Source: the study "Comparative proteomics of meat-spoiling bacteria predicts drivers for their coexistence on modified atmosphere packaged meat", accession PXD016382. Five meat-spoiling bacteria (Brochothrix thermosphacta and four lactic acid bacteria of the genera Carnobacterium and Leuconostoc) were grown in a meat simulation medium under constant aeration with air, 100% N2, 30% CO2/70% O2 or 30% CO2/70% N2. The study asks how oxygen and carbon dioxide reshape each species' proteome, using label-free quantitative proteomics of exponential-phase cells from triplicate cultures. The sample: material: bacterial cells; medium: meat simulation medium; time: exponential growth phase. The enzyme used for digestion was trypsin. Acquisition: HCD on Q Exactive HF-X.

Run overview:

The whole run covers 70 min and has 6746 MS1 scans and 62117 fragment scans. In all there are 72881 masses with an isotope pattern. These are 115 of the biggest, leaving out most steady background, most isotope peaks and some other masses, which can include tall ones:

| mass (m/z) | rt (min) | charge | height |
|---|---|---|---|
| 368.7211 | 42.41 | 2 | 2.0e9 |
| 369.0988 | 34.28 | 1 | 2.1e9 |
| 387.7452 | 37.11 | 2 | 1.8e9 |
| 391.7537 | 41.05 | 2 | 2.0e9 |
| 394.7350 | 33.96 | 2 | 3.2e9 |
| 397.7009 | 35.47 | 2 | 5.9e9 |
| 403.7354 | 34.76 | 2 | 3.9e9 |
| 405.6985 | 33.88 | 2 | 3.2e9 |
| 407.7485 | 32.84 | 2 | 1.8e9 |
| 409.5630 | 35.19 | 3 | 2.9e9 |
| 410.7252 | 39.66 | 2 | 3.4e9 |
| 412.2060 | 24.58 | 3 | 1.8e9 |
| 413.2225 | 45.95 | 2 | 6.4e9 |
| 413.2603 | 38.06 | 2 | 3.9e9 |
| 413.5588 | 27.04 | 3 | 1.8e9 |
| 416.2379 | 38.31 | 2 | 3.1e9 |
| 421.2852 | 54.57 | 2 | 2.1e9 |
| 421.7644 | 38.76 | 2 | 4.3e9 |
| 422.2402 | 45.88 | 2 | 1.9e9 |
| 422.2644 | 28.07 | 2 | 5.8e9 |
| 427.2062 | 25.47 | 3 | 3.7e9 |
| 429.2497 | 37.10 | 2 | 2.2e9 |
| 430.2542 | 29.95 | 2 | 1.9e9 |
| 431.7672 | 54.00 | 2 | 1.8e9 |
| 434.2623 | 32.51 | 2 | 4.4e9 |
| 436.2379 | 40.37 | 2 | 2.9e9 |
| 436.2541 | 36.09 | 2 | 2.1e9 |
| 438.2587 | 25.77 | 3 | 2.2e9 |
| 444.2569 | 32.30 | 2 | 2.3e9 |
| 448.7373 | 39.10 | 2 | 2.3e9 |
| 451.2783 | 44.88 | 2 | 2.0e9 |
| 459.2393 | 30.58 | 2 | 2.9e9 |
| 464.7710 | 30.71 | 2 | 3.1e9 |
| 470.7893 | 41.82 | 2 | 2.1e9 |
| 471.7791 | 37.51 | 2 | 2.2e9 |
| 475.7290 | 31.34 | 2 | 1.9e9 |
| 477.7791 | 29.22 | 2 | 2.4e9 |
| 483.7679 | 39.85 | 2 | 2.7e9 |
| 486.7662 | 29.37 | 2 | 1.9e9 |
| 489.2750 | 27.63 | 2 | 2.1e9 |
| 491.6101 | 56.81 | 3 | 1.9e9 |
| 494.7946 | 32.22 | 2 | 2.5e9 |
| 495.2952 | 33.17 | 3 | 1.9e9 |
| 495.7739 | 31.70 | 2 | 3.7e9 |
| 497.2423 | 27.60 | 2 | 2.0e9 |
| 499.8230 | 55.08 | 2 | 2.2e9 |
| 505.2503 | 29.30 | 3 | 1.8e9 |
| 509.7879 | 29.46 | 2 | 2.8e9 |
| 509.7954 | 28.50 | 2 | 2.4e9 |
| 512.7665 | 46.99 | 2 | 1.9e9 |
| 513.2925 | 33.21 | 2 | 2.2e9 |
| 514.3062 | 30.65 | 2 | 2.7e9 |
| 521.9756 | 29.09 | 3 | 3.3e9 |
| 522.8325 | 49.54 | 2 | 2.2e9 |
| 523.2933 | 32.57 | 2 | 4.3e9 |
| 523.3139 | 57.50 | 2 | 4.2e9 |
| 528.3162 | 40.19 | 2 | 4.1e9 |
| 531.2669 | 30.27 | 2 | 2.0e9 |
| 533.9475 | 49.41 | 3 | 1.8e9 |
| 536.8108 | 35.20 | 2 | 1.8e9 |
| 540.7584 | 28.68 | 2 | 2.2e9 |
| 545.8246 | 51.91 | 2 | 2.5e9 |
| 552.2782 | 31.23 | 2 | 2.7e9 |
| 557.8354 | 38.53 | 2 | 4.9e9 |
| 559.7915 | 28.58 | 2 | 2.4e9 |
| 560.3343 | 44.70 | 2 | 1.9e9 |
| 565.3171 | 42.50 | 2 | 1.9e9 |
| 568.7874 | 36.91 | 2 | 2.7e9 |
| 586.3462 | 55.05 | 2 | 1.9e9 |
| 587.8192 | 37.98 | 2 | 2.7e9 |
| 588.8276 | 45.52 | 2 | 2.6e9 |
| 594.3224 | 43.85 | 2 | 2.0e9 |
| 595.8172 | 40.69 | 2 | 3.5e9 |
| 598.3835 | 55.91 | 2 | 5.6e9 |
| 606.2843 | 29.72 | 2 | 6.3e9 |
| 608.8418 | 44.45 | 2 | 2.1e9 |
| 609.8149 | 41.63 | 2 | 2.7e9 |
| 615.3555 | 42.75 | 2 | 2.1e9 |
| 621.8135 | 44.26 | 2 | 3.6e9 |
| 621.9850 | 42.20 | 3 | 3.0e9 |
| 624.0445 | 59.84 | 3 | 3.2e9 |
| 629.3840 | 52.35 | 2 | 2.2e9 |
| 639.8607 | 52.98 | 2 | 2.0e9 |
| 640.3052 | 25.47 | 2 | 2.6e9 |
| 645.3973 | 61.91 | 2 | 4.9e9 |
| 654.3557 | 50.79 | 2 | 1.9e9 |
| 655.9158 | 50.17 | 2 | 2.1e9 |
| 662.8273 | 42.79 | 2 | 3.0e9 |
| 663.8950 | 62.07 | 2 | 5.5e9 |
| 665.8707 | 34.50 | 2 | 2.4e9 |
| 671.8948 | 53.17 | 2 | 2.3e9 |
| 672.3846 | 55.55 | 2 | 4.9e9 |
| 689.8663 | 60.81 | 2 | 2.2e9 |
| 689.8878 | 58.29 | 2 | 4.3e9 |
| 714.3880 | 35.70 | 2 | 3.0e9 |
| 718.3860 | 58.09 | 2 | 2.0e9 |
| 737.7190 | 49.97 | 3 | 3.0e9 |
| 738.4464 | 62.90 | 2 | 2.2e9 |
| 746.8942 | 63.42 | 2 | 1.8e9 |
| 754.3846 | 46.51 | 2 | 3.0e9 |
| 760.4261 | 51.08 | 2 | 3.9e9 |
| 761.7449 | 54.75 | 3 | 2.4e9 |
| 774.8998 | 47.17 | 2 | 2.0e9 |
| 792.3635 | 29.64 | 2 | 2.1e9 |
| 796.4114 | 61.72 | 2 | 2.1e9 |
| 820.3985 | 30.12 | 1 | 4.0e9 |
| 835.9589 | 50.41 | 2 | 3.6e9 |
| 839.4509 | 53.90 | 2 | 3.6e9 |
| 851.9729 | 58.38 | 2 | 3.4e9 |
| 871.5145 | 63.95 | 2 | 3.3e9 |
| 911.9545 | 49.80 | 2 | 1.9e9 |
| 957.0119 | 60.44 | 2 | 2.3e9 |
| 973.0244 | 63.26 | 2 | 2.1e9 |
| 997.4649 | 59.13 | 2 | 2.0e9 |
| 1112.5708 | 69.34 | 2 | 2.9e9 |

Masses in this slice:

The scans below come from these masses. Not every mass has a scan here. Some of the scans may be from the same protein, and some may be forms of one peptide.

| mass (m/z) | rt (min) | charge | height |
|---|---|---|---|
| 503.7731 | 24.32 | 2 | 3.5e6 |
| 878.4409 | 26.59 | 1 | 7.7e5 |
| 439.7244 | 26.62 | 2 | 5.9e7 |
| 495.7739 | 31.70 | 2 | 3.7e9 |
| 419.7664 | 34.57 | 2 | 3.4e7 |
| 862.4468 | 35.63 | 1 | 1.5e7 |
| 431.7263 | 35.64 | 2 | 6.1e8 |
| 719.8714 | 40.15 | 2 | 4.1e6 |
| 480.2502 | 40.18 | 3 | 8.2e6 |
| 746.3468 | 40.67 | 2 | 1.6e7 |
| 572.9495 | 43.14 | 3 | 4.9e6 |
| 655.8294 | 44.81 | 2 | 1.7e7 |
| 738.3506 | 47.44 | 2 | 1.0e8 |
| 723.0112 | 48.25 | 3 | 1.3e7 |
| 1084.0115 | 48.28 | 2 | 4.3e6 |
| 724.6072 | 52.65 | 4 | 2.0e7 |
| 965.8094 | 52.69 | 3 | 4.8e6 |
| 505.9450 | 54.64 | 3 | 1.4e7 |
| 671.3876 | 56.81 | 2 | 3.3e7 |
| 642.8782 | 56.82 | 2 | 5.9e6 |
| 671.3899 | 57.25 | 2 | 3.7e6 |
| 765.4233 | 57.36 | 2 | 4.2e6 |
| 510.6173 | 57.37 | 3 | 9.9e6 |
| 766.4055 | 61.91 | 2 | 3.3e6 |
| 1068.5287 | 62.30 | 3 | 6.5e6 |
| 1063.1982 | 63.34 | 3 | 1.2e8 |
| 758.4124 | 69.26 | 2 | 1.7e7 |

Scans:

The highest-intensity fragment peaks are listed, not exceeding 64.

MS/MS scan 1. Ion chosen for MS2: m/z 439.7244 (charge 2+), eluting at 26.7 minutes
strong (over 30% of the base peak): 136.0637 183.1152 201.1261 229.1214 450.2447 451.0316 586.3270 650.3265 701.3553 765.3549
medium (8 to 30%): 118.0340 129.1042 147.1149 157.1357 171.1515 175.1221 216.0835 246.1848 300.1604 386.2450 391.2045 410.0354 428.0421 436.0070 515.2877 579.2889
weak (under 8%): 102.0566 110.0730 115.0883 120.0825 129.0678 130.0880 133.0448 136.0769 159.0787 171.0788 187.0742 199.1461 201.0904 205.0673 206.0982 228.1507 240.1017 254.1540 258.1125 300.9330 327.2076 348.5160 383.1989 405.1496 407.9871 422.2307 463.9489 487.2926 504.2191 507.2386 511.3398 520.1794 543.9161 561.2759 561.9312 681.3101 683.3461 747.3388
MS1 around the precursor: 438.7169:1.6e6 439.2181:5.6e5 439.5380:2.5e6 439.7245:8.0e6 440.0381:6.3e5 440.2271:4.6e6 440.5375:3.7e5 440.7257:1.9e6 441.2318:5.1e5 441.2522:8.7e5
Peaks accounted for: y1+ +K = 147.1149; y2+ +V = 246.1848; y4+ +GM[Oxidation] = 450.2447; y5+ +E = 579.2889; y6+ +A = 650.3265; y7+ +D = 765.3549; b2+ +LD = 229.1214; b3+ +A = 300.1604; y1-H2O+ = 129.1042; y1-NH3+ = 130.0880; y4-CH4SO+ = 386.2450; y5-CH4SO+ = 515.2877; y5-H2O+ = 561.2759; y6-CH4SO+ = 586.3270; y7-CH4SO+ = 701.3553; y7-H2O+ = 747.3388; a2+ = 201.1261; internal AEG-H2O = 240.1017; internal AEG = 258.1125; internal AEGM[Oxidation] = 405.1496; Imm-E = 102.0566
Plausible peptides:
1. LDAEGM[Oxidation]VK (99%)
Protein: Enolase (eno, A0A2R7ZY60)

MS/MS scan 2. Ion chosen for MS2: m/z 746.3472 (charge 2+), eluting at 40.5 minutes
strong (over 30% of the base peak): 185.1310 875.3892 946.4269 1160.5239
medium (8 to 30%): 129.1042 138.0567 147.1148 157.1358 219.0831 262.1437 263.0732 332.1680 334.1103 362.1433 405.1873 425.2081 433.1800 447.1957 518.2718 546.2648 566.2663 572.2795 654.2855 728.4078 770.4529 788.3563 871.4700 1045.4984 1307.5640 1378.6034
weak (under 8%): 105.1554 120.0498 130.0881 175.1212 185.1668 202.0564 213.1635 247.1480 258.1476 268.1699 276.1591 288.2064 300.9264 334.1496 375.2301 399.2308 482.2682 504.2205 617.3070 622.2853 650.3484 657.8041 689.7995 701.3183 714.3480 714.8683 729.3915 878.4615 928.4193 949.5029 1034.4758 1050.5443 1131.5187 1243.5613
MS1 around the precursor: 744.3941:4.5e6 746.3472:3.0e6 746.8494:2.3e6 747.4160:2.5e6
Peaks accounted for: y1+ +K = 147.1148; y2+ +D = 262.1437; y3+ +Y = 425.2081; y4+ +F = 572.2795; y5+ +E = 701.3183; y6+ +S = 788.3563; y7+ +S = 875.3892; y8+ +A = 946.4269; y9+ +V = 1045.4984; y10+ +D = 1160.5239; y11+ +M[Oxidation] = 1307.5640; y11++ = 654.2855; y12+ +A = 1378.6034; y12++ = 689.7995; b2+ +IA = 185.1310; b3+ +M[Oxidation] = 332.1680; b4+ +D = 447.1957; b5+ +V = 546.2648; b6+ +A = 617.3070; y1-H2O+ = 129.1042; y1-NH3+ = 130.0881; y8-H2O+ = 928.4193; y11-CH4SO+ = 1243.5613; y11-CH4SO++ = 622.2853; y12-CH4SO++ = 657.8041; b3-CH4SO+ = 268.1699; b5-CH4SO+ = 482.2682; a2+ = 157.1358; a5+ = 518.2718; prec-CH4SO++ = 714.3480; internal AM[Oxidation] = 219.0831; internal VAS = 258.1476; internal M[Oxidation]D = 263.0732; internal AM[Oxidation]D = 334.1103; internal M[Oxidation]DV = 362.1433; internal AM[Oxidation]DV = 433.1800
Plausible peptides:
1. IAM[Oxidation]DVASSEFYDK (99%)
Protein: Enolase (eno, A0A2R7ZY60)

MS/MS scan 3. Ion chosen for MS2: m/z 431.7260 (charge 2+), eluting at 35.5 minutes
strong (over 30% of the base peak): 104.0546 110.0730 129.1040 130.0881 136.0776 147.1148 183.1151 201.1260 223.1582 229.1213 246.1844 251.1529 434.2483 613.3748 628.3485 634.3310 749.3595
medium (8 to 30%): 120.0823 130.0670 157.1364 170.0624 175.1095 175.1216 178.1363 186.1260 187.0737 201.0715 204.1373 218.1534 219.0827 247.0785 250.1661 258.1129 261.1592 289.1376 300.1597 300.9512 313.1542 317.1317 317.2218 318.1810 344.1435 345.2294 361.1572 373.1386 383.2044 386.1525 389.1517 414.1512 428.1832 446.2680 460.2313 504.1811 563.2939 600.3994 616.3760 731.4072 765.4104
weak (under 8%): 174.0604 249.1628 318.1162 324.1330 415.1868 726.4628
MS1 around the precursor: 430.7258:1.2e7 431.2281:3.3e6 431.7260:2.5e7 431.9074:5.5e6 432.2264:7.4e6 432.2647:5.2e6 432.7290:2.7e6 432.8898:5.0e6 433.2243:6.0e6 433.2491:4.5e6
Against scan 1, this peptide measures about 16.00 Da lighter. Shared peaks include that scan's b2+, b3+, y1+ and y2+. Moved by the same mass: that scan's y4+ to 434.2483, y5+ to 563.2939, y6+ to 634.3310, y7+ to 749.3595.
Peaks accounted for: y1+ +K = 147.1148; y2+ +V = 246.1844; y4+ +GM = 434.2483; y5+ +E = 563.2939; y6+ +A = 634.3310; y7+ +D = 749.3595; b2+ +LD = 229.1213; b3+ +A = 300.1597; y1-H2O+ = 129.1040; y1-NH3+ = 130.0881; a2+ = 201.1260; internal AEG = 258.1129; internal EGM = 318.1162; internal DAEG = 373.1386; internal AEGM = 389.1517; Imm-M = 104.0546
Plausible peptides:
1. LDAEGMVK (99%)
Protein: Enolase (eno, A0A2R7ZY60)

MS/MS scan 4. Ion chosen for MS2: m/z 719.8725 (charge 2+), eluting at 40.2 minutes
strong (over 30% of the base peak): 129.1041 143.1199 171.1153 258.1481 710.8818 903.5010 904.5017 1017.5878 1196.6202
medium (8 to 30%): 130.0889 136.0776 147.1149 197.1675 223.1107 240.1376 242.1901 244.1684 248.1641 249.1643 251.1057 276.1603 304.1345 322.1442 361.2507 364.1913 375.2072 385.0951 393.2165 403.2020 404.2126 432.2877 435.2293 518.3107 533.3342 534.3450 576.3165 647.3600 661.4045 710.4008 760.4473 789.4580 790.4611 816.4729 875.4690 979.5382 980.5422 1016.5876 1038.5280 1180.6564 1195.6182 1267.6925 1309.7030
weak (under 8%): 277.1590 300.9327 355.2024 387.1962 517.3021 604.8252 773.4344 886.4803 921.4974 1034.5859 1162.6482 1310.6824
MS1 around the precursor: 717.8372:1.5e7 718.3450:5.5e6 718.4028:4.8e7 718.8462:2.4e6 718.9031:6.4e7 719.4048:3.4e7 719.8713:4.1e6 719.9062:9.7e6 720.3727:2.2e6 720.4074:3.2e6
Peaks accounted for: y1+ +K = 147.1149; y5+ = 576.3165; y6+ +A = 647.3600; y7+ +L = 760.4473; y8+ +D = 875.4690; y9+ +Y = 1038.5280; y11++ +GL = 604.8252; y12+ +T = 1309.7030; y1-H2O+ = 129.1041; y1-NH3+ = 130.0889; Imm-Y = 136.0776
Plausible peptides:
1. ETGLYDLASEGRK (90%)
Protein: Enolase (eno, A0A2R7ZY60)
Probable co-eluting peptide: VASYLNQQTALTK (2+), giving b2+ = 171.1153; y2+ = 248.1641; b3+ = 258.1481; y3+ = 361.2507; y4+ = 432.2877; y5+ = 533.3342; y7+ = 789.4580; y8+ = 903.5010; y9+ = 1016.5876

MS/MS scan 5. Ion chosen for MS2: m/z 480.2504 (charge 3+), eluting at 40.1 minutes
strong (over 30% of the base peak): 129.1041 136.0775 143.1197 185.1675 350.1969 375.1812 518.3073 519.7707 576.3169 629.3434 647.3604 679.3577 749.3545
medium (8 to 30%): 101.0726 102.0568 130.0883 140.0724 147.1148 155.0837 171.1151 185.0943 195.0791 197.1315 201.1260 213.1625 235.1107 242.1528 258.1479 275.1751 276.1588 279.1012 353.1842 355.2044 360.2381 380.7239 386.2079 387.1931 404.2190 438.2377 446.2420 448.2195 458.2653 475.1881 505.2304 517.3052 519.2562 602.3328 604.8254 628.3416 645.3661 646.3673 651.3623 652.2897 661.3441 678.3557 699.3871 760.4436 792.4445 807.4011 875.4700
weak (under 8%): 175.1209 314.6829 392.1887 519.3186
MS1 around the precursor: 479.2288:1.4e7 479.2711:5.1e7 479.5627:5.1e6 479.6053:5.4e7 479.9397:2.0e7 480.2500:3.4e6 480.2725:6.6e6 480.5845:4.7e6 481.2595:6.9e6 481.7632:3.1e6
Same neutral mass as scan 4, in a different charge state and at about the same time. Shared peaks include scan 4's y1+, y5+, y6+, y7+, y8+ and y11++.
Peaks accounted for: y1+ +K = 147.1148; y3+ +GR = 360.2381; y5+ +SE = 576.3169; y6+ +A = 647.3604; y7+ +L = 760.4436; y7++ = 380.7239; y8+ +D = 875.4700; y8++ = 438.2377; y9++ +Y = 519.7707; y11++ +GL = 604.8254; y1-H2O+ = 129.1041; y1-NH3+ = 130.0883; y6-H2O+ = 629.3434; a1+ = 102.0568; internal DLAS = 387.1931; internal LYD = 392.1887; Imm-Y = 136.0775
Plausible peptides:
1. ETGLYDLASEGRK (99%)
Protein: Enolase (eno, A0A2R7ZY60)
Probable co-eluting peptide: KLSEYGLQLQEK (3+), giving y2+ = 276.1588; y3+ = 404.2190; b4+ = 458.2653; y4+ = 517.3052; y5+ = 645.3661; b6+ = 678.3557

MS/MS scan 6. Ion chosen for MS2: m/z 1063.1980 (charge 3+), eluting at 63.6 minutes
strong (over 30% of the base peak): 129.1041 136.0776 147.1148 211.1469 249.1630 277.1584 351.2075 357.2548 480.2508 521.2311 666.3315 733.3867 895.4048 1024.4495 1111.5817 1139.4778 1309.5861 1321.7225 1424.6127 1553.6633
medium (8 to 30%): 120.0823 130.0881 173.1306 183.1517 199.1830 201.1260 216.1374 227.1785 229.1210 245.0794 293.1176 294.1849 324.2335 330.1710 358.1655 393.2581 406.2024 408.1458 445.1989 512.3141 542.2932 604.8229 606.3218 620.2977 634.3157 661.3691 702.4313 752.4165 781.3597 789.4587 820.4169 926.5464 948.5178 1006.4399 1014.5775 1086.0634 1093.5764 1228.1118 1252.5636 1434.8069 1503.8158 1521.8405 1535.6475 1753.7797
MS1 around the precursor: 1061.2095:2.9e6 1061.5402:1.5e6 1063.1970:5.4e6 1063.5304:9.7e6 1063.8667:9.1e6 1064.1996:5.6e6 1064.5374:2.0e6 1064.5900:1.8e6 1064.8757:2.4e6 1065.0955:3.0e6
Peaks accounted for: y1+ +K = 147.1148; y2+ +F = 294.1849; y3+ +G = 351.2075; y4+ +E = 480.2508; y5+ +W = 666.3315; y6+ +D = 781.3597; y7+ +N = 895.4048; y8+ +E = 1024.4495; y9+ +D = 1139.4778; y10+ +L = 1252.5636; y11+ +G = 1309.5861; y12+ +D = 1424.6127; y13+ +E = 1553.6633; y15+ +SI = 1753.7797; y21++ = 1228.1118; b2+ +LY = 277.1584; b3+ +E = 406.2024; b4+ +D = 521.2311; b5+ +L = 634.3157; b6+ +V = 733.3867; b7+ +S = 820.4169; b8+ +K = 948.5178; b9+ +Y = 1111.5817; b10++ +P = 604.8229; b11+ +I = 1321.7225; b11++ = 661.3691; b12+ +I = 1434.8069; b13+ +S = 1521.8405; y1-H2O+ = 129.1041; y1-NH3+ = 130.0881; y8-H2O+ = 1006.4399; y13-H2O+ = 1535.6475; b9-H2O+ = 1093.5764; b13-H2O+ = 1503.8158; b13-H2O++ = 752.4165; a2+ = 249.1630; a5+ = 606.3218; internal IS-CO = 173.1306; internal PI-CO = 183.1517; internal II-CO = 199.1830; internal IS = 201.1260; internal PI = 211.1469; internal SK = 216.1374; internal II = 227.1785; internal DL = 229.1210; internal ED = 245.0794; internal YE = 293.1176; internal PII = 324.2335; internal SIE = 330.1710; internal EDL = 358.1655; internal YED = 408.1458; internal SIED = 445.1989; Imm-F = 120.0823; Imm-Y = 136.0776
Plausible peptides:
1. LYEDLVSKYPIISIEDGLDENDWEGFK (99%)
Protein: Enolase (eno, A0A2R7ZY60)

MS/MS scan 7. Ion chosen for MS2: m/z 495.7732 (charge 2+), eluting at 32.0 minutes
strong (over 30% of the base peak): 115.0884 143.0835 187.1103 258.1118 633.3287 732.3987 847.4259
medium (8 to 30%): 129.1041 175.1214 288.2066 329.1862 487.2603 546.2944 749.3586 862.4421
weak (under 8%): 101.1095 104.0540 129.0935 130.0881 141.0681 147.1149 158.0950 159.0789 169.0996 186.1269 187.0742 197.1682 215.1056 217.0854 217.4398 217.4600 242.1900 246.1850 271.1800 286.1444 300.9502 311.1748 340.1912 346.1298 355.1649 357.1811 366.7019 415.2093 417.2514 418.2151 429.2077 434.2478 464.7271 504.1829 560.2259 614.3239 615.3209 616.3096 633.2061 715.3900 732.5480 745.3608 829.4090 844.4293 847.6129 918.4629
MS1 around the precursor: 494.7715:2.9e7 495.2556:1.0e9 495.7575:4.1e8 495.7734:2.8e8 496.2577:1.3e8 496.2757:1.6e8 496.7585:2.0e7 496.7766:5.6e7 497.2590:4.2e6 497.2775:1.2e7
Against scan 3, this peptide measures about 128.09 Da heavier. Shared peaks include scan 3's y1+, y2+, y4+ and y7+.
Peaks accounted for: y1+ +K = 147.1149; y2+ +V = 246.1850; y4+ +GM = 434.2478; y7+ +DAE = 749.3586; y8+ +L = 862.4421; b2+ +KL = 242.1900; b6+ = 614.3239; b7+ +M = 745.3608; b8+ +V = 844.4293; y1-H2O+ = 129.1041; y1-NH3+ = 130.0881; y6-H2O+ = 616.3096; b3-NH3+ = 340.1912; a1+ = 101.1095; prec-NH3++ = 487.2603; Imm-M = 104.0540
Plausible peptides:
1. KLDAEGMVK (90%)
Protein: Enolase (eno, A0A2R7ZY60)
Probable co-eluting peptide: AADVSEEIR (2+), giving b2+ = 143.0835; y1+ = 175.1214; b3+ = 258.1118; y2+ = 288.2066; b4+ = 357.1811; y3+ = 417.2514; y4+ = 546.2944; y5+ = 633.3287; y6+ = 732.3987; y7+ = 847.4259; y8+ = 918.4629

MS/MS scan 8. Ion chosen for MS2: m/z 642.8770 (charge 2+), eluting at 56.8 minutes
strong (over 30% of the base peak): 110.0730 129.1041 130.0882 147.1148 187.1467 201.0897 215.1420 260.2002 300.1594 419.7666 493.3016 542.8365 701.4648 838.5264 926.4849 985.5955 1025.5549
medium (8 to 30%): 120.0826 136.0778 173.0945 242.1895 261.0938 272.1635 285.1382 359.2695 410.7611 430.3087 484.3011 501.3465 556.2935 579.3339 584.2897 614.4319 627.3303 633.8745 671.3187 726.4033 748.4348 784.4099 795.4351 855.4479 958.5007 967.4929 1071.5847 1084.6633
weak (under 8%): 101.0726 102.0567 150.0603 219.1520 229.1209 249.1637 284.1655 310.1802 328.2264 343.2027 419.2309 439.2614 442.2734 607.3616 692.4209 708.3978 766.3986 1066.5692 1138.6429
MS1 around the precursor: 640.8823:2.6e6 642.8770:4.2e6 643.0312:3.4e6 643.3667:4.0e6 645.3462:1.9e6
Peaks accounted for: y1+ +K = 147.1148; y2+ +L = 260.2002; y3+ +V = 359.2695; y4+ +A = 430.3087; y5+ +A = 501.3465; y6+ +L = 614.4319; y7+ +S = 701.4648; y8+ +H = 838.5264; y8++ = 419.7666; y9+ +F = 985.5955; y9++ = 493.3016; y10+ +V = 1084.6633; y10++ = 542.8365; y11++ +E = 607.3616; b2+ +AE = 201.0897; b3+ +V = 300.1594; b5+ +FH = 584.2897; b6+ +S = 671.3187; b7+ +L = 784.4099; b8+ +A = 855.4479; b9+ +A = 926.4849; b10+ +V = 1025.5549; b11+ +L = 1138.6429; y1-H2O+ = 129.1041; y1-NH3+ = 130.0882; y2-H2O+ = 242.1895; y8-H2O++ = 410.7611; y9-H2O++ = 484.3011; b7-H2O+ = 766.3986; a2+ = 173.0945; a3+ = 272.1635; a5+ = 556.2935; prec-H2O++ = 633.8745; internal EV = 229.1209; internal FH = 285.1382; internal SLAA = 343.2027; Imm-E = 102.0567; Imm-H = 110.0730; Imm-F = 120.0826
Plausible peptides:
1. AEVFHSLAAVLK (99%)
Protein: Enolase (eno, A0A2R7ZY60)

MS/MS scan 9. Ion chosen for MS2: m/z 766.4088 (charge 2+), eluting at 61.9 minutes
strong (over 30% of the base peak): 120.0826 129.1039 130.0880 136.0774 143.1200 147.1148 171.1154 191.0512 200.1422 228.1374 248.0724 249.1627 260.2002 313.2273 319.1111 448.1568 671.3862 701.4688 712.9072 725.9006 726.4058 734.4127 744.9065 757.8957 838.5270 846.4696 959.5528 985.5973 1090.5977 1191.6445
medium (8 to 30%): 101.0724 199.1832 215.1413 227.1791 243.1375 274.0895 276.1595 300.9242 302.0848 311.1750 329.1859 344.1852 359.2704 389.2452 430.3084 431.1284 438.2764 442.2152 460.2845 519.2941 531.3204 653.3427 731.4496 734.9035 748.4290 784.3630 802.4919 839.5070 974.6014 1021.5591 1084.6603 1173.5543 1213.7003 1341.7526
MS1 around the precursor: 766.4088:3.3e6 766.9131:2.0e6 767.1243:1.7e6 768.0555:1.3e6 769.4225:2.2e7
Relative to scan 8, this peptide measures about 247.06 Da heavier. Recurring here: scan 8's y1+, y2+, y3+, y4+, y7+, y8+, y9+ and y10+. Moved by the same mass: that scan's b2+ to 448.1568 (b4+ here), b9+ to 1173.5543 (b11+ here).
Peaks accounted for: y1+ +K = 147.1148; y2+ +L = 260.2002; y3+ +V = 359.2704; y4+ +A = 430.3084; y7+ +SLA = 701.4688; y8+ +H = 838.5270; y9+ +F = 985.5973; y10+ +V = 1084.6603; y11+ +E = 1213.7003; y13++ +GA = 671.3862; b1+ +[Carbamyl]-M[Oxidation] = 191.0512; b2+ +G = 248.0724; b3+ +A = 319.1111; b4+ +E = 448.1568; b11+ = 1173.5543; y1-H2O+ = 129.1039; y1-NH3+ = 130.0880; prec-CH4SO++ = 734.4127; prec-NH3++ = 757.8957; Imm-F = 120.0826
Plausible peptides:
1. [Carbamyl]-M[Oxidation]GAEVFHSLAAVLK (90%)
Protein: Enolase (eno, A0A2R7ZY60)

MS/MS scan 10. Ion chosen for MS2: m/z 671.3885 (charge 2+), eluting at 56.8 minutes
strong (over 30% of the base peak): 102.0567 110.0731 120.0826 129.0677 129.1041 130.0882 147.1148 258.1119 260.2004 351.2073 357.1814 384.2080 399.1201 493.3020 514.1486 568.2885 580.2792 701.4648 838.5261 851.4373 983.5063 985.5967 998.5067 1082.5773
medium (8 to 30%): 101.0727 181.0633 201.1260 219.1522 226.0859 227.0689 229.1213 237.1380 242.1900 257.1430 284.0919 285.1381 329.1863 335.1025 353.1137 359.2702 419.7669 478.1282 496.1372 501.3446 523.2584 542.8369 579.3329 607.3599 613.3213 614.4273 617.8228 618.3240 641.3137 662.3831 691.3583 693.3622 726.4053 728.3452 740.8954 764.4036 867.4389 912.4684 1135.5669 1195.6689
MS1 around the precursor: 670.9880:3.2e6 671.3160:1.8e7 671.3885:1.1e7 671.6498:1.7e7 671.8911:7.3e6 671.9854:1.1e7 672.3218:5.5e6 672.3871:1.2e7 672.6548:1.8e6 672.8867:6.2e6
Against scan 8, this peptide measures about 57.02 Da heavier. The two peak together, so the shorter may have broken off the longer in the ion source. Recurring here: scan 8's y6+, y7+, y8+, y8++, y9+, y9++, y10++ and y11++. Shifted by that mass: that scan's b2+ to 258.1119 (b3+ here), b3+ to 357.1814 (b4+ here), b5+ to 641.3137 (b6+ here), b6+ to 728.3452 (b7+ here), b8+ to 912.4684 (b9+ here).
Peaks accounted for: y1+ +K = 147.1148; y2+ +L = 260.2004; y3+ +V = 359.2702; y5+ +AA = 501.3446; y6+ +L = 614.4273; y7+ +S = 701.4648; y8+ +H = 838.5261; y8++ = 419.7669; y9+ +F = 985.5967; y9++ = 493.3020; y10++ +V = 542.8369; y11++ +E = 607.3599; b2+ +GA = 129.0677; b3+ +E = 258.1119; b4+ +V = 357.1814; b6+ +FH = 641.3137; b7+ +S = 728.3452; b9+ +LA = 912.4684; b10+ +A = 983.5063; b11+ +V = 1082.5773; b12+ +L = 1195.6689; y1-H2O+ = 129.1041; y1-NH3+ = 130.0882; y2-H2O+ = 242.1900; a2+ = 101.0727; a4+ = 329.1863; a6+ = 613.3213; prec-H2O++ = 662.3831; internal SL = 201.1260; internal EV = 229.1213; internal FH-CO = 257.1430; internal FH = 285.1381; internal VFH = 384.2080; Imm-E = 102.0567; Imm-H = 110.0731; Imm-F = 120.0826
Plausible peptides:
1. GAEVFHSLAAVLK (99%)
Protein: Enolase (eno, A0A2R7ZY60)

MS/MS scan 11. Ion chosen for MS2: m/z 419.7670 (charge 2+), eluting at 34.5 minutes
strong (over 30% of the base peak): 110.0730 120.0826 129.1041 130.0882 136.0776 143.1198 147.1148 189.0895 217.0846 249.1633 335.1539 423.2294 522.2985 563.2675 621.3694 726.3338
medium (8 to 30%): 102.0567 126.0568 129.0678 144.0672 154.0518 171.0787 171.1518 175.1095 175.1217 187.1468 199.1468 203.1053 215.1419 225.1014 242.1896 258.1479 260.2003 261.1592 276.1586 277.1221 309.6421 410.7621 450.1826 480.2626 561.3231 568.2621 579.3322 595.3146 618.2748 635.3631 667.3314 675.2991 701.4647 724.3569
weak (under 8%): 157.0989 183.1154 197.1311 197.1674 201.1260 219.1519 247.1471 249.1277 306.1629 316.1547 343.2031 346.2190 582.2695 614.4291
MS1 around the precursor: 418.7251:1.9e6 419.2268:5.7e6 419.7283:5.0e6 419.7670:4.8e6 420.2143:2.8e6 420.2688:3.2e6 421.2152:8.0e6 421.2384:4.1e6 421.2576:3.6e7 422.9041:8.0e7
Relative to scan 8, this peptide measures about 446.22 Da lighter. Recurring here: scan 8's y1+, y2+, y6+ and y7+. Moved by the same mass: scan 8's b6+ to 225.1014 (b2+ here), b9+ to 480.2626 (b5+ here), b10+ to 579.3322 (b6+ here).
Peaks accounted for: y1+ +K = 147.1148; y2+ +L = 260.2003; y6+ = 614.4291; y7+ +S = 701.4647; b2+ +HS = 225.1014; b5+ +LAA = 480.2626; b6+ +V = 579.3322; y1-H2O+ = 129.1041; y1-NH3+ = 130.0882; y2-H2O+ = 242.1896; b6-H2O+ = 561.3231; prec-H2O++ = 410.7621; internal SLAA = 343.2031; Imm-H = 110.0730
Plausible peptides:
1. HSLAAVLK (98%)
Protein: Enolase (eno, A0A2R7ZY60)

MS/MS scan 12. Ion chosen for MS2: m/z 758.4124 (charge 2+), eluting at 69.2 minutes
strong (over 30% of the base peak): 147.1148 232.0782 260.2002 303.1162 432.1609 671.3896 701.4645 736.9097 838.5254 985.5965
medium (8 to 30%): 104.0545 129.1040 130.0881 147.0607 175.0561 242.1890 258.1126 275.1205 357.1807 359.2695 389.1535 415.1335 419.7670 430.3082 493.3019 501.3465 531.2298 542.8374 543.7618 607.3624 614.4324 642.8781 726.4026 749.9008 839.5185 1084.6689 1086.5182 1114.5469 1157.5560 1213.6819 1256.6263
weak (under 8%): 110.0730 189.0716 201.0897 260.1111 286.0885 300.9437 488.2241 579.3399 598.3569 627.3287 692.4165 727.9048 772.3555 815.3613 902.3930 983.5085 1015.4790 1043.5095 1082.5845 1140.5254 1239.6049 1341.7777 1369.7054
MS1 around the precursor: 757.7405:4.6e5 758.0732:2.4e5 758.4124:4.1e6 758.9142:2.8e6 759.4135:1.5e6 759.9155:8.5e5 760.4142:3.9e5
Compared with scan 9, the neutral mass is about 15.99 Da lighter. Shared peaks include scan 9's y2+, y3+, y4+, y7+, y8+, y9+, y10+ and y13++. Shifted by that mass: scan 9's b1+ to 175.0561, b2+ to 232.0782, b3+ to 303.1162, b4+ to 432.1609, b11+ to 1157.5560.
Peaks accounted for: y1+ +K = 147.1148; y2+ +L = 260.2002; y3+ +V = 359.2695; y4+ +A = 430.3082; y5+ +A = 501.3465; y6+ +L = 614.4324; y7+ +S = 701.4645; y8+ +H = 838.5254; y8++ = 419.7670; y9+ +F = 985.5965; y9++ = 493.3019; y10+ +V = 1084.6689; y10++ = 542.8374; y11++ +E = 607.3624; y12++ +A = 642.8781; y13+ +G = 1341.7777; y13++ = 671.3896; b1+ +[Carbamyl]-M = 175.0561; b2+ +G = 232.0782; b3+ +A = 303.1162; b4+ +E = 432.1609; b5+ +V = 531.2298; b7+ +FH = 815.3613; b8+ +S = 902.3930; b9+ +L = 1015.4790; b10+ +A = 1086.5182; b10++ = 543.7618; b11+ +A = 1157.5560; b12+ +V = 1256.6263; b13+ +L = 1369.7054; y1-H2O+ = 129.1040; y1-NH3+ = 130.0881; y2-H2O+ = 242.1890; y11-H2O++ = 598.3569; a1+ = 147.0607; a3+ = 275.1205; prec-NH3++ = 749.9008; internal AE = 201.0897; internal GAE = 258.1126; internal GAEV = 357.1807; Imm-M = 104.0545; Imm-H = 110.0730
Plausible peptides:
1. [Carbamyl]-MGAEVFHSLAAVLK (90%)
Protein: Enolase (eno, A0A2R7ZY60)

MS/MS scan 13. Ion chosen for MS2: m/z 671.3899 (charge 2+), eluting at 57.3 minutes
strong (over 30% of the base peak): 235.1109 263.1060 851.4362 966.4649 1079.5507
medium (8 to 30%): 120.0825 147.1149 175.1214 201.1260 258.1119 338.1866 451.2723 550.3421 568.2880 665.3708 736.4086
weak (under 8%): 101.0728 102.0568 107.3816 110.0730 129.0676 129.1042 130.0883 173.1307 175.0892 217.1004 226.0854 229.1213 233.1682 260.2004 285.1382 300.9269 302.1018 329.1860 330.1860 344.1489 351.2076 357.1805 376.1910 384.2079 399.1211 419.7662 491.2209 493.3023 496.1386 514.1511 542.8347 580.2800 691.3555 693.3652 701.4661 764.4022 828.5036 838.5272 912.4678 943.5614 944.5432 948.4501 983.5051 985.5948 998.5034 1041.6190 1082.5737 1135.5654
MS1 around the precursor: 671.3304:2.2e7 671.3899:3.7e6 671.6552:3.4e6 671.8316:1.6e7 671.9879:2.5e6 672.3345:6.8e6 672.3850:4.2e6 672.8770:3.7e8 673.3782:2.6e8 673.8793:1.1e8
The same precursor as scan 10 and at about the same time. Shared peaks include scan 10's y1+, y2+, y7+, y8+, y8++, y9+, y9++ and y10++.
Peaks accounted for: y1+ +K = 147.1149; y2+ +L = 260.2004; y7+ = 701.4661; y8+ +H = 838.5272; y8++ = 419.7662; y9+ +F = 985.5948; y9++ = 493.3023; y10++ +V = 542.8347; b2+ +GA = 129.0676; b3+ +E = 258.1119; b4+ +V = 357.1805; b9+ = 912.4678; b10+ +A = 983.5051; b11+ +V = 1082.5737; y1-H2O+ = 129.1042; y1-NH3+ = 130.0883; a2+ = 101.0728; a4+ = 329.1860; Imm-E = 102.0568; Imm-H = 110.0730; Imm-F = 120.0825
Plausible peptides:
1. GAEVFHSLAAVLK (99%)
Protein: Enolase (eno, A0A2R7ZY60)

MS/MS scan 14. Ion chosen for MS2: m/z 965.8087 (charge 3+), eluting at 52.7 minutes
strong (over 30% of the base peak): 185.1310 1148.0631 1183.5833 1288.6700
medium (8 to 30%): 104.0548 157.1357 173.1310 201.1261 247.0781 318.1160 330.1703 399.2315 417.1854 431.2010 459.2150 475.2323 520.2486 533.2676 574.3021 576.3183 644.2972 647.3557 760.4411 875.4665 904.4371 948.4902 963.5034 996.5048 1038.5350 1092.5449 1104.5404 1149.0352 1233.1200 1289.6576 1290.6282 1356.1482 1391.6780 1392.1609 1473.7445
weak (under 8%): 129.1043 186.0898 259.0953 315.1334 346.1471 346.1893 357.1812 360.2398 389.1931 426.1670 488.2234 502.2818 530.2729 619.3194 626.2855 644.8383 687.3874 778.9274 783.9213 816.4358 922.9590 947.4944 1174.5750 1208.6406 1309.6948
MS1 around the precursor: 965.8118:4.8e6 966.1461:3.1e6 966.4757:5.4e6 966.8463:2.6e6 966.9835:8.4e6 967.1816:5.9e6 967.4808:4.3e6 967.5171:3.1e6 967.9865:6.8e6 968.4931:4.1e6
Relative to scan 4, the neutral mass is about 1456.67 Da heavier. Shared peaks include scan 4's y5+, y6+, y7+, y8+, y9+ and y12+.
Peaks accounted for: y3+ +GRK = 360.2398; y5+ +SE = 576.3183; y6+ +A = 647.3557; y7+ +L = 760.4411; y8+ +D = 875.4665; y9+ +Y = 1038.5350; y11+ +GL = 1208.6406; y12+ +T = 1309.6948; y14++ +KE = 783.9213; y16++ +YD = 922.9590; y17++ +F = 996.5048; y19++ +SE = 1104.5404; y20++ +S = 1148.0631; y21++ +A = 1183.5833; y22++ +V = 1233.1200; y23++ +D = 1290.6282; y24++ +M = 1356.1482; y24+++ = 904.4371; y25++ +A = 1391.6780; b2+ +IA = 185.1310; b4+ +MD = 431.2010; b5+ +V = 530.2729; y1-H2O+ = 129.1043; y21-H2O++ = 1174.5750; a2+ = 157.1357; internal MD = 247.0781; internal AMD = 318.1160; internal MDV = 346.1471; internal AMDV = 417.1854; Imm-M = 104.0548
Plausible peptides:
1. IAMDVASSEFYDKETGLYDLASEGRK (99%)
Protein: Enolase (eno, A0A2R7ZY60)
Probable co-eluting peptide: TLDEGQPVEFEIVEGNR (2+), giving b3+ = 330.1703; y3+ = 346.1893; b4+ = 459.2150; y4+ = 475.2323; y5+ = 574.3021; b6+ = 644.2972; y6+ = 687.3874; y7+ = 816.4358; y8+ = 963.5034; y9+ = 1092.5449; y11+ = 1288.6700; y13+ = 1473.7445

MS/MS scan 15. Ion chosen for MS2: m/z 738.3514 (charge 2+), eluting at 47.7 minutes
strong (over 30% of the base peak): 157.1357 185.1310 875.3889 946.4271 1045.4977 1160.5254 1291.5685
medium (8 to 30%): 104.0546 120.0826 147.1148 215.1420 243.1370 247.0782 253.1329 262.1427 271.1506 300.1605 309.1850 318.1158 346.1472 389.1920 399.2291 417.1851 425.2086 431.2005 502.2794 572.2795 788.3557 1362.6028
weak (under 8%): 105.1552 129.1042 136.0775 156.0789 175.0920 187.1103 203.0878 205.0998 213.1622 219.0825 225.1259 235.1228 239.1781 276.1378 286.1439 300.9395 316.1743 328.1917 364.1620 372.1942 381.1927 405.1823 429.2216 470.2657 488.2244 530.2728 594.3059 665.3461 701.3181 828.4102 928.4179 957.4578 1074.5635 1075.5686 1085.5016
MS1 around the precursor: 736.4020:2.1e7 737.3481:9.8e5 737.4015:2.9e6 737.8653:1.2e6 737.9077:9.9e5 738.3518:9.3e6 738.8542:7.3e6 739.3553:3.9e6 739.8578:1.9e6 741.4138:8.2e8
Against scan 2, this peptide measures about 15.99 Da lighter. Recurring here: that scan's y3+, y4+, y5+, y6+, y7+, y8+, y9+ and y10+. Moved by the same mass: that scan's b3+ to 316.1743, b4+ to 431.2005, b5+ to 530.2728, y11+ to 1291.5685, y12+ to 1362.6028.
Peaks accounted for: y1+ +K = 147.1148; y2+ +D = 262.1427; y3+ +Y = 425.2086; y4+ +F = 572.2795; y5+ +E = 701.3181; y6+ +S = 788.3557; y7+ +S = 875.3889; y8+ +A = 946.4271; y9+ +V = 1045.4977; y10+ +D = 1160.5254; y11+ +M = 1291.5685; y12+ +A = 1362.6028; b2+ +IA = 185.1310; b3+ +M = 316.1743; b4+ +D = 431.2005; b5+ +V = 530.2728; y1-H2O+ = 129.1042; y8-H2O+ = 928.4179; a2+ = 157.1357; a5+ = 502.2794; internal AM-CO = 175.0920; internal AM = 203.0878; internal MD-CO = 219.0825; internal MD = 247.0782; internal DVA = 286.1439; internal AMD = 318.1158; internal MDV = 346.1472; internal AMDV = 417.1851; Imm-M = 104.0546; Imm-F = 120.0826; Imm-Y = 136.0775
Plausible peptides:
1. IAMDVASSEFYDK (99%)
Protein: Enolase (eno, A0A2R7ZY60)

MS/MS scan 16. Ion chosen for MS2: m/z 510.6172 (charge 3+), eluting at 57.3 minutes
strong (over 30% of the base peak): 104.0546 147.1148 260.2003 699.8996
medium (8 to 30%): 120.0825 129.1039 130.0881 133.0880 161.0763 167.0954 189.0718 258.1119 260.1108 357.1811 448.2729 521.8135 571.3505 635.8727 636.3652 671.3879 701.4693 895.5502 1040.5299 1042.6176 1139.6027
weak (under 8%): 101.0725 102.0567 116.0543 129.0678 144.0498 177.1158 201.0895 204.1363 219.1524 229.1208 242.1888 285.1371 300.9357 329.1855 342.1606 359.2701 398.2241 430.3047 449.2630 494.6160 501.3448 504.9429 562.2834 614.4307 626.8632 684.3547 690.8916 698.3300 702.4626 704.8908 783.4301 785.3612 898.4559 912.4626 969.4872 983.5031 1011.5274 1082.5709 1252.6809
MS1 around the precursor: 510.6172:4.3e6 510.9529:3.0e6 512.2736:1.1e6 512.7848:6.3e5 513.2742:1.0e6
Compared with scan 12, the neutral mass is about 14.02 Da heavier. The peaks in common include that scan's y1+, y2+, y3+, y4+, y5+, y6+ and y7+. Shifted by that mass: that scan's b1+ to 189.0718 (b2+ here).
Peaks accounted for: y1+ +K = 147.1148; y2+ +L = 260.2003; y3+ +V = 359.2701; y4+ +A = 430.3047; y5+ +A = 501.3448; y6+ +L = 614.4307; y7+ +S = 701.4693; y8+ +H[Carbamidomethyl] = 895.5502; y8++ = 448.2729; y9+ +F = 1042.6176; y9++ = 521.8135; y10++ +V = 571.3505; y11++ +E = 635.8727; y12++ +A = 671.3879; y13++ +G = 699.8996; b2+ +MG = 189.0718; b3+ +A = 260.1108; y1-H2O+ = 129.1039; y1-NH3+ = 130.0881; y2-H2O+ = 242.1888; y11-H2O++ = 626.8632; y13-H2O++ = 690.8916; a2+ = 161.0763; prec-NH3+++ = 504.9429; internal GA-CO = 101.0725; internal GA = 129.0678; internal AE = 201.0895; internal EV = 229.1208; internal GAE = 258.1119; internal FH[Carbamidomethyl] = 342.1606; internal GAEV = 357.1811; Imm-E = 102.0567; Imm-M = 104.0546; Imm-F = 120.0825
Plausible peptides:
1. MGAEVFH[Carbamidomethyl]SLAAVLK (90%)
Protein: Enolase (eno, A0A2R7ZY60)

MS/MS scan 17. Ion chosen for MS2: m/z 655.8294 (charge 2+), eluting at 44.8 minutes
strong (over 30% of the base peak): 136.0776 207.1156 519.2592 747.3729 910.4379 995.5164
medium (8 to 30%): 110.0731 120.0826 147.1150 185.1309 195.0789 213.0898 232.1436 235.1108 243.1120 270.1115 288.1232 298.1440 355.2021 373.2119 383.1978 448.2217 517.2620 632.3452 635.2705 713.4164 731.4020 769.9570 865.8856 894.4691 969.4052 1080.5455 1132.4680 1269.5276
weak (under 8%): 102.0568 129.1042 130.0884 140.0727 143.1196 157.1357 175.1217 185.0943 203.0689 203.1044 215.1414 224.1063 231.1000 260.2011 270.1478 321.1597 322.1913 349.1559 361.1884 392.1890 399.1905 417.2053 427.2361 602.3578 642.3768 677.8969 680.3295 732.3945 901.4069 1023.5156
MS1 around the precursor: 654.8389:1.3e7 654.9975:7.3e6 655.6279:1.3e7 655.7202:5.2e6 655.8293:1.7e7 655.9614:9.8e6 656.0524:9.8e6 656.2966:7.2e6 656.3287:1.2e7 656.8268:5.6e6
Against scan 5, this peptide measures about 128.09 Da lighter. Shifted by that mass: that scan's y5+ to 448.2217 (y4+ here), y7+ to 632.3452 (y6+ here), y8+ to 747.3729 (y7+ here).
Peaks accounted for: y1+ +R = 175.1217; y2+ +G = 232.1436; y3+ +E = 361.1884; y4+ +S = 448.2217; y5+ +A = 519.2592; y6+ +L = 632.3452; y7+ +D = 747.3729; y8+ +Y = 910.4379; y9+ +L = 1023.5156; y10+ +G = 1080.5455; b2+ +ET = 231.1000; b3+ +G = 288.1232; b2-H2O+ = 213.0898; b3-H2O+ = 270.1115; b4-H2O+ = 383.1978; a1+ = 102.0568; a2+ = 203.1044; internal LA-CO = 157.1357; internal LA = 185.1309; internal LYD = 392.1890; Imm-Y = 136.0776
Plausible peptides:
1. ETGLYDLASEGR (90%)
Protein: Enolase (eno, A0A2R7ZY60)
Probable co-eluting peptide: YASGGFIHYC[Carbamidomethyl]EYPNMR (3+), giving b2+ = 235.1108; y4+ = 517.2620; y5+ = 680.3295; y7+ = 969.4052; y8+ = 1132.4680; y9+ = 1269.5276

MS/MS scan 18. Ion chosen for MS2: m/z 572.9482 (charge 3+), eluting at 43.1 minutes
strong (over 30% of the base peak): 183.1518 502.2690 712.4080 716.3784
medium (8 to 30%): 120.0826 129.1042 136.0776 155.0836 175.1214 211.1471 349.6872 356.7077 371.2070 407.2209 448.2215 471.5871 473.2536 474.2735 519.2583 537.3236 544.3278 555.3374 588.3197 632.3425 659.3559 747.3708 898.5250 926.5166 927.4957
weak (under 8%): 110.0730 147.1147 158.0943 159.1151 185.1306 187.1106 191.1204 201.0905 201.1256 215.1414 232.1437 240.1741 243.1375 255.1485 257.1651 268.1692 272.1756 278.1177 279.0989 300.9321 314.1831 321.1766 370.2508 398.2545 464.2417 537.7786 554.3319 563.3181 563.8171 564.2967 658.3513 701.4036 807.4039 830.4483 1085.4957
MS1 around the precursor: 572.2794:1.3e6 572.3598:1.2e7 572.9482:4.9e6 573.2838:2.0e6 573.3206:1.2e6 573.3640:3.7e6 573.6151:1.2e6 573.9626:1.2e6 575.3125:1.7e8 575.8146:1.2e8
Against scan 17, the neutral mass is about 406.18 Da heavier. The peaks in common include that scan's y1+, y2+, y4+, y5+, y6+ and y7+.
Peaks accounted for: y1+ +R = 175.1214; y2+ +G = 232.1437; y4+ +SE = 448.2215; y5+ +A = 519.2583; y6+ +L = 632.3425; y7+ +D = 747.3708; b2+ +YD = 279.0989; b7+ = 807.4039; b9+ +YD = 1085.4957; y1-NH3+ = 158.0943; Imm-Y = 136.0776
Plausible peptides:
1. YDKETGLYDLASEGR (99%)
Protein: Enolase (eno, A0A2R7ZY60)

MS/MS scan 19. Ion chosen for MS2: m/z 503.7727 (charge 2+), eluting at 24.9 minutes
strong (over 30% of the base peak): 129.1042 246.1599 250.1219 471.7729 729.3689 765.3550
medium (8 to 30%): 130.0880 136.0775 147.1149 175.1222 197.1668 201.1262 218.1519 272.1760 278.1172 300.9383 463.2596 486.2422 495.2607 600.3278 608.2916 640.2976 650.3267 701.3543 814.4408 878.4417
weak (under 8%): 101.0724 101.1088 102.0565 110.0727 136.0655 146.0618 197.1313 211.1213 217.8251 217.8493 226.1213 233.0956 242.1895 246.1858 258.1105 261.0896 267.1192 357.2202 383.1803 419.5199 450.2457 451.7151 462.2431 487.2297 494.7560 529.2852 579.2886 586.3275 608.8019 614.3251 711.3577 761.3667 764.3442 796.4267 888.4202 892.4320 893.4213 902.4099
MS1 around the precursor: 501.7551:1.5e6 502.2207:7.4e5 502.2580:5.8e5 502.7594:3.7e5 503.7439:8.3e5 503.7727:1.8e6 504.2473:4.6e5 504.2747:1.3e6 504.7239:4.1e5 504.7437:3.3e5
Against scan 7, this peptide measures about 16.00 Da heavier. Recurring here: scan 7's b2+, b6+, y1+ and y2+. Moved by the same mass: that scan's b7+ to 761.3667, y4+ to 450.2457, y7+ to 765.3550, y8+ to 878.4417.
Peaks accounted for: y1+ +K = 147.1149; y2+ +V = 246.1858; y4+ +GM[Oxidation] = 450.2457; y5+ +E = 579.2886; y6+ +A = 650.3267; y7+ +D = 765.3550; y7++ = 383.1803; y8+ +L = 878.4417; b2+ +KL = 242.1895; b3+ +D = 357.2202; b6+ +AEG = 614.3251; b7+ +M[Oxidation] = 761.3667; y1-H2O+ = 129.1042; y1-NH3+ = 130.0880; y7-CH4SO+ = 701.3543; y8-CH4SO+ = 814.4408; b8-CH4SO+ = 796.4267; a1+ = 101.1088; a6+ = 586.3275; prec-CH4SO++ = 471.7729; prec-NH3++ = 495.2607; internal AEG = 258.1105; Imm-E = 102.0565
Plausible peptides:
1. KLDAEGM[Oxidation]VK (99%)
Protein: Enolase (eno, A0A2R7ZY60)

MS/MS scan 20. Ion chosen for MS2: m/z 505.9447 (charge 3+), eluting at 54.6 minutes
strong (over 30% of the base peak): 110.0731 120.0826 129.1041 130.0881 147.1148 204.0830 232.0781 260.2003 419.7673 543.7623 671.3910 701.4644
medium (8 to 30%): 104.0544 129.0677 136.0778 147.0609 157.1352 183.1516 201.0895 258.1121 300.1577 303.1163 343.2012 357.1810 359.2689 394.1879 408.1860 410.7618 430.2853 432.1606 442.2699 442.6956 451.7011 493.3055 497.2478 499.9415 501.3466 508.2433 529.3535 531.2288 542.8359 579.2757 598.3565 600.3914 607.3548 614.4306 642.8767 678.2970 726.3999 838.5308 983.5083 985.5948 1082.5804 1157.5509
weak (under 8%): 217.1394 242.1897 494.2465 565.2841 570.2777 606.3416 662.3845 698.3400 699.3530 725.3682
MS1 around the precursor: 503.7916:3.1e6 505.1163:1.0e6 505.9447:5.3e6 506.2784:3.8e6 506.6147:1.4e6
The same neutral mass as scan 12, in a different charge state, but 15 min earlier. The peaks in common include scan 12's y8+, y8++, y9+, y9++, y10++, y11++, y12++ and y13++.
Peaks accounted for: y1+ +K = 147.1148; y2+ +L = 260.2003; y3+ +V = 359.2689; y5+ +AA = 501.3466; y6+ +L = 614.4306; y7+ +S = 701.4644; y8+ +H = 838.5308; y8++ = 419.7673; y9+ +F = 985.5948; y9++ = 493.3055; y10++ +V = 542.8359; y11++ +E = 607.3548; y12++ +A = 642.8767; y13++ +G = 671.3910; b2+ +[Carbamyl]-MG = 232.0781; b3+ +A = 303.1163; b4+ +E = 432.1606; b5+ +V = 531.2288; b6+ +F = 678.2970; b7++ +H = 408.1860; b8++ +S = 451.7011; b9++ +L = 508.2433; b10++ +A = 543.7623; b11+ +A = 1157.5509; b11++ = 579.2757; y1-H2O+ = 129.1041; y1-NH3+ = 130.0881; y2-H2O+ = 242.1897; y8-H2O++ = 410.7618; y11-H2O++ = 598.3565; y13-H2O++ = 662.3845; b8-H2O++ = 442.6956; b11-H2O++ = 570.2777; a1+ = 147.0609; a2+ = 204.0830; prec-H2O+++ = 499.9415; internal GA = 129.0677; internal AE = 201.0895; internal GAE = 258.1121; internal AEV = 300.1577; internal SLAA = 343.2012; internal GAEV = 357.1810; Imm-M = 104.0544; Imm-H = 110.0731; Imm-F = 120.0826
Plausible peptides:
1. [Carbamyl]-MGAEVFHSLAAVLK (75%)
Protein: Enolase (eno, A0A2R7ZY60), if the peptide is right

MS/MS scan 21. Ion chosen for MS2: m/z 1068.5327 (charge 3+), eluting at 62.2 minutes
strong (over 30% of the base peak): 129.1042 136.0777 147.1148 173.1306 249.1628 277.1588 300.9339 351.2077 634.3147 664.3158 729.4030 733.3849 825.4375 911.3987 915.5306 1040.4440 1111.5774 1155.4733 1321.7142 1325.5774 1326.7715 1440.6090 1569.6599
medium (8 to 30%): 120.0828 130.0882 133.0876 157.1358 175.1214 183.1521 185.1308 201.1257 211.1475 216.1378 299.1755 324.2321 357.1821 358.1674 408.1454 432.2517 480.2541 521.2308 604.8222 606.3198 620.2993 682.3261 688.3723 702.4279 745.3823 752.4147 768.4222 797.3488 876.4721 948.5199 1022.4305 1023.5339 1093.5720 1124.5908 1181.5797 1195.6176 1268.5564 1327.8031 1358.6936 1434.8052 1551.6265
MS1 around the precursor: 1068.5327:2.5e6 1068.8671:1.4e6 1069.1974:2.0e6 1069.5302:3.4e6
Compared with scan 6, this peptide measures about 16.00 Da heavier. The peaks in common include that scan's b8+, b9+, b10++, b11+, b12+, y1+, y3+ and y4+. Moved by the same mass: that scan's y5+ to 682.3261, y6+ to 797.3488, y7+ to 911.3987, y8+ to 1040.4440, y9+ to 1155.4733.
Peaks accounted for: y1+ +K = 147.1148; y3+ +GF = 351.2077; y4+ +E = 480.2541; y5+ +W[Oxidation] = 682.3261; y6+ +D = 797.3488; y7+ +N = 911.3987; y8+ +E = 1040.4440; y9+ +D = 1155.4733; y10+ +L = 1268.5564; y11+ +G = 1325.5774; y12+ +D = 1440.6090; y13+ +E = 1569.6599; b2+ +LY = 277.1588; b4+ +ED = 521.2308; b5+ +L = 634.3147; b6+ +V = 733.3849; b8+ +SK = 948.5199; b9+ +Y = 1111.5774; b10++ +P = 604.8222; b11+ +I = 1321.7142; b12+ +I = 1434.8052; y1-H2O+ = 129.1042; y1-NH3+ = 130.0882; y5-H2O+ = 664.3158; y8-H2O+ = 1022.4305; y13-H2O+ = 1551.6265; b9-H2O+ = 1093.5720; b13-H2O++ = 752.4147; b21-NH3++ = 1195.6176; a2+ = 249.1628; a5+ = 606.3198; internal IS-CO = 173.1306; internal PI-CO = 183.1521; internal IS = 201.1257; internal PI = 211.1475; internal SK = 216.1378; internal PII = 324.2321; internal EDL = 358.1674; internal YED = 408.1454; Imm-F = 120.0828; Imm-Y = 136.0777
Plausible peptides:
1. LYEDLVSKYPIISIEDGLDENDW[Oxidation]EGFK (90%)
Protein: Enolase (eno, A0A2R7ZY60)

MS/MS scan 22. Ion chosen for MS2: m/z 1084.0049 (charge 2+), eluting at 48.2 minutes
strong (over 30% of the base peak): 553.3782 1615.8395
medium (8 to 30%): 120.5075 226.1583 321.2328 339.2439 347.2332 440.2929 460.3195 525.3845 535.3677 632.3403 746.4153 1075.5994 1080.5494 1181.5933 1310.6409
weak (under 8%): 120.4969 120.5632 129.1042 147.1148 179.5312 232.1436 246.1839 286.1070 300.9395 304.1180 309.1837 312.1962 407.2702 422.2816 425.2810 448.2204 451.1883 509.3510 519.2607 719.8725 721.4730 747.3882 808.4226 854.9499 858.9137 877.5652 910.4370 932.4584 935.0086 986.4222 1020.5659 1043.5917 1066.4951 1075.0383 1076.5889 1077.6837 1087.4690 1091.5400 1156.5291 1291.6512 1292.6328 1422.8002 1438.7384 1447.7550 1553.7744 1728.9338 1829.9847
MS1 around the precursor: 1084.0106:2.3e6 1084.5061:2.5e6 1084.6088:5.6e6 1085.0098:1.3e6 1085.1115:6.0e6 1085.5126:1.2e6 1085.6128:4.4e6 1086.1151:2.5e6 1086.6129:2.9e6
Relative to scan 18, this peptide measures about 450.17 Da heavier. Shared peaks include scan 18's y2+, y4+, y5+ and y6+.
Peaks accounted for: y2+ +GR = 232.1436; y4+ +SE = 448.2204; y5+ +A = 519.2607; y6+ +L = 632.3403; y8+ +YD = 910.4370; y10+ +GL = 1080.5494; y11+ +T = 1181.5933; y12+ +E = 1310.6409; y13+ +K = 1438.7384; y13++ = 719.8725; y14+ +D = 1553.7744; y15++ +Y = 858.9137; y16++ +F = 932.4584; b3+ +SSE = 304.1180; b4+ +F = 451.1883; b8+ = 986.4222; b9+ +T = 1087.4690; y12-H2O+ = 1292.6328; b3-H2O+ = 286.1070
Plausible peptides:
1. SSEFYDKETGLYDLASEGR (99%)
Protein: Enolase (eno, A0A2R7ZY60)

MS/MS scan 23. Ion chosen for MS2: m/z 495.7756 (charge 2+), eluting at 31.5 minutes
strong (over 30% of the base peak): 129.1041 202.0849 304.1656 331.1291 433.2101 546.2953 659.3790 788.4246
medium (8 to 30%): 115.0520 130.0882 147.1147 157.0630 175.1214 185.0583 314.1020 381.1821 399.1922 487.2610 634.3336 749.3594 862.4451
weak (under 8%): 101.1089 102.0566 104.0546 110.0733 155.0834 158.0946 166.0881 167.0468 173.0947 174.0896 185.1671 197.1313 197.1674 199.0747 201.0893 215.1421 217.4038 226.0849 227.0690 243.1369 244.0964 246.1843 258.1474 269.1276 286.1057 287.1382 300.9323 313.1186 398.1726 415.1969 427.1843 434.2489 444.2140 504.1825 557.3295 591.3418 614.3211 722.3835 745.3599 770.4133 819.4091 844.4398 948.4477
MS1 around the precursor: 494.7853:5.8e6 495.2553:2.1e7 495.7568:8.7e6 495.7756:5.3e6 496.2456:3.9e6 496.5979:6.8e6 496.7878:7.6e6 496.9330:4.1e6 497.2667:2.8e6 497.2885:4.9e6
The same precursor as scan 7 and at about the same time. Recurring here: scan 7's b6+, b7+, b8+, y1+, y2+, y4+, y7+ and y8+.
Peaks accounted for: y1+ +K = 147.1147; y2+ +V = 246.1843; y4+ +GM = 434.2489; y6+ +AE = 634.3336; y7+ +D = 749.3594; y8+ +L = 862.4451; b6+ = 614.3211; b7+ +M = 745.3599; b8+ +V = 844.4398; y1-H2O+ = 129.1041; y1-NH3+ = 130.0882; a1+ = 101.1089; prec-NH3++ = 487.2610; Imm-E = 102.0566; Imm-M = 104.0546
Plausible peptides:
1. KLDAEGMVK (99%)
Protein: Enolase (eno, A0A2R7ZY60)

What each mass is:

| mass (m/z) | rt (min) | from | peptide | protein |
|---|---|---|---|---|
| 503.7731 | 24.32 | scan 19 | KLDAEGM[Oxidation]VK | eno |
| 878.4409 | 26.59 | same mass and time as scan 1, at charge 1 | LDAEGM[Oxidation]VK | eno |
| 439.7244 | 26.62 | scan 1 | LDAEGM[Oxidation]VK | eno |
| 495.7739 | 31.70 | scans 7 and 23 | KLDAEGMVK | eno |
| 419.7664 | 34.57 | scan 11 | HSLAAVLK | eno |
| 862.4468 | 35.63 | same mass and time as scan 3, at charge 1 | LDAEGMVK | eno |
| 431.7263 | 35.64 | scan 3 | LDAEGMVK | eno |
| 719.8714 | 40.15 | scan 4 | ETGLYDLASEGRK | eno |
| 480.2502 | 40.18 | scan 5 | ETGLYDLASEGRK | eno |
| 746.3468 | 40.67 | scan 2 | IAM[Oxidation]DVASSEFYDK | eno |
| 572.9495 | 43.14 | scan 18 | YDKETGLYDLASEGR | eno |
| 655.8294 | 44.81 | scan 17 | ETGLYDLASEGR | eno |
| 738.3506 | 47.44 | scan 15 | IAMDVASSEFYDK | eno |
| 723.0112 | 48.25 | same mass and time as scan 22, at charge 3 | SSEFYDKETGLYDLASEGR | eno |
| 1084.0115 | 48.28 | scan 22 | SSEFYDKETGLYDLASEGR | eno |
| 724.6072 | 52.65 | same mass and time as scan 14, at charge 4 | IAMDVASSEFYDKETGLYDLASEGRK | eno |
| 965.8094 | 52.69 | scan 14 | IAMDVASSEFYDKETGLYDLASEGRK | eno |
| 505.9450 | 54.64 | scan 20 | [Carbamyl]-MGAEVFHSLAAVLK (uncertain) | eno, if the peptide is right |
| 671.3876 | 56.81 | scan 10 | GAEVFHSLAAVLK | eno |
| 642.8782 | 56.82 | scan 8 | AEVFHSLAAVLK | eno |
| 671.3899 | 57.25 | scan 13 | GAEVFHSLAAVLK | eno |
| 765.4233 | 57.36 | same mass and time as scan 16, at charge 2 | MGAEVFH[Carbamidomethyl]SLAAVLK | eno |
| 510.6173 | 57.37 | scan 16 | MGAEVFH[Carbamidomethyl]SLAAVLK | eno |
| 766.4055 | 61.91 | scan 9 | [Carbamyl]-M[Oxidation]GAEVFHSLAAVLK | eno |
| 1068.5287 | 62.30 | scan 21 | LYEDLVSKYPIISIEDGLDENDW[Oxidation]EGFK | eno |
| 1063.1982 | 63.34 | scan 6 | LYEDLVSKYPIISIEDGLDENDWEGFK | eno |
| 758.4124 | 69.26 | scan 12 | [Carbamyl]-MGAEVFHSLAAVLK | eno |

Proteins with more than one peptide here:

- Scans 1, 2, 3, 4, 5, 6, 7, 8, 9, 10, 11, 12, 13, 14, 15, 16, 17, 18, 19, 21, 22 and 23: 13 peptides of Enolase (eno, A0A2R7ZY60). These scans cover residues 181-194 and 239-299 of its 431 residues. Scan 20 may belong here too.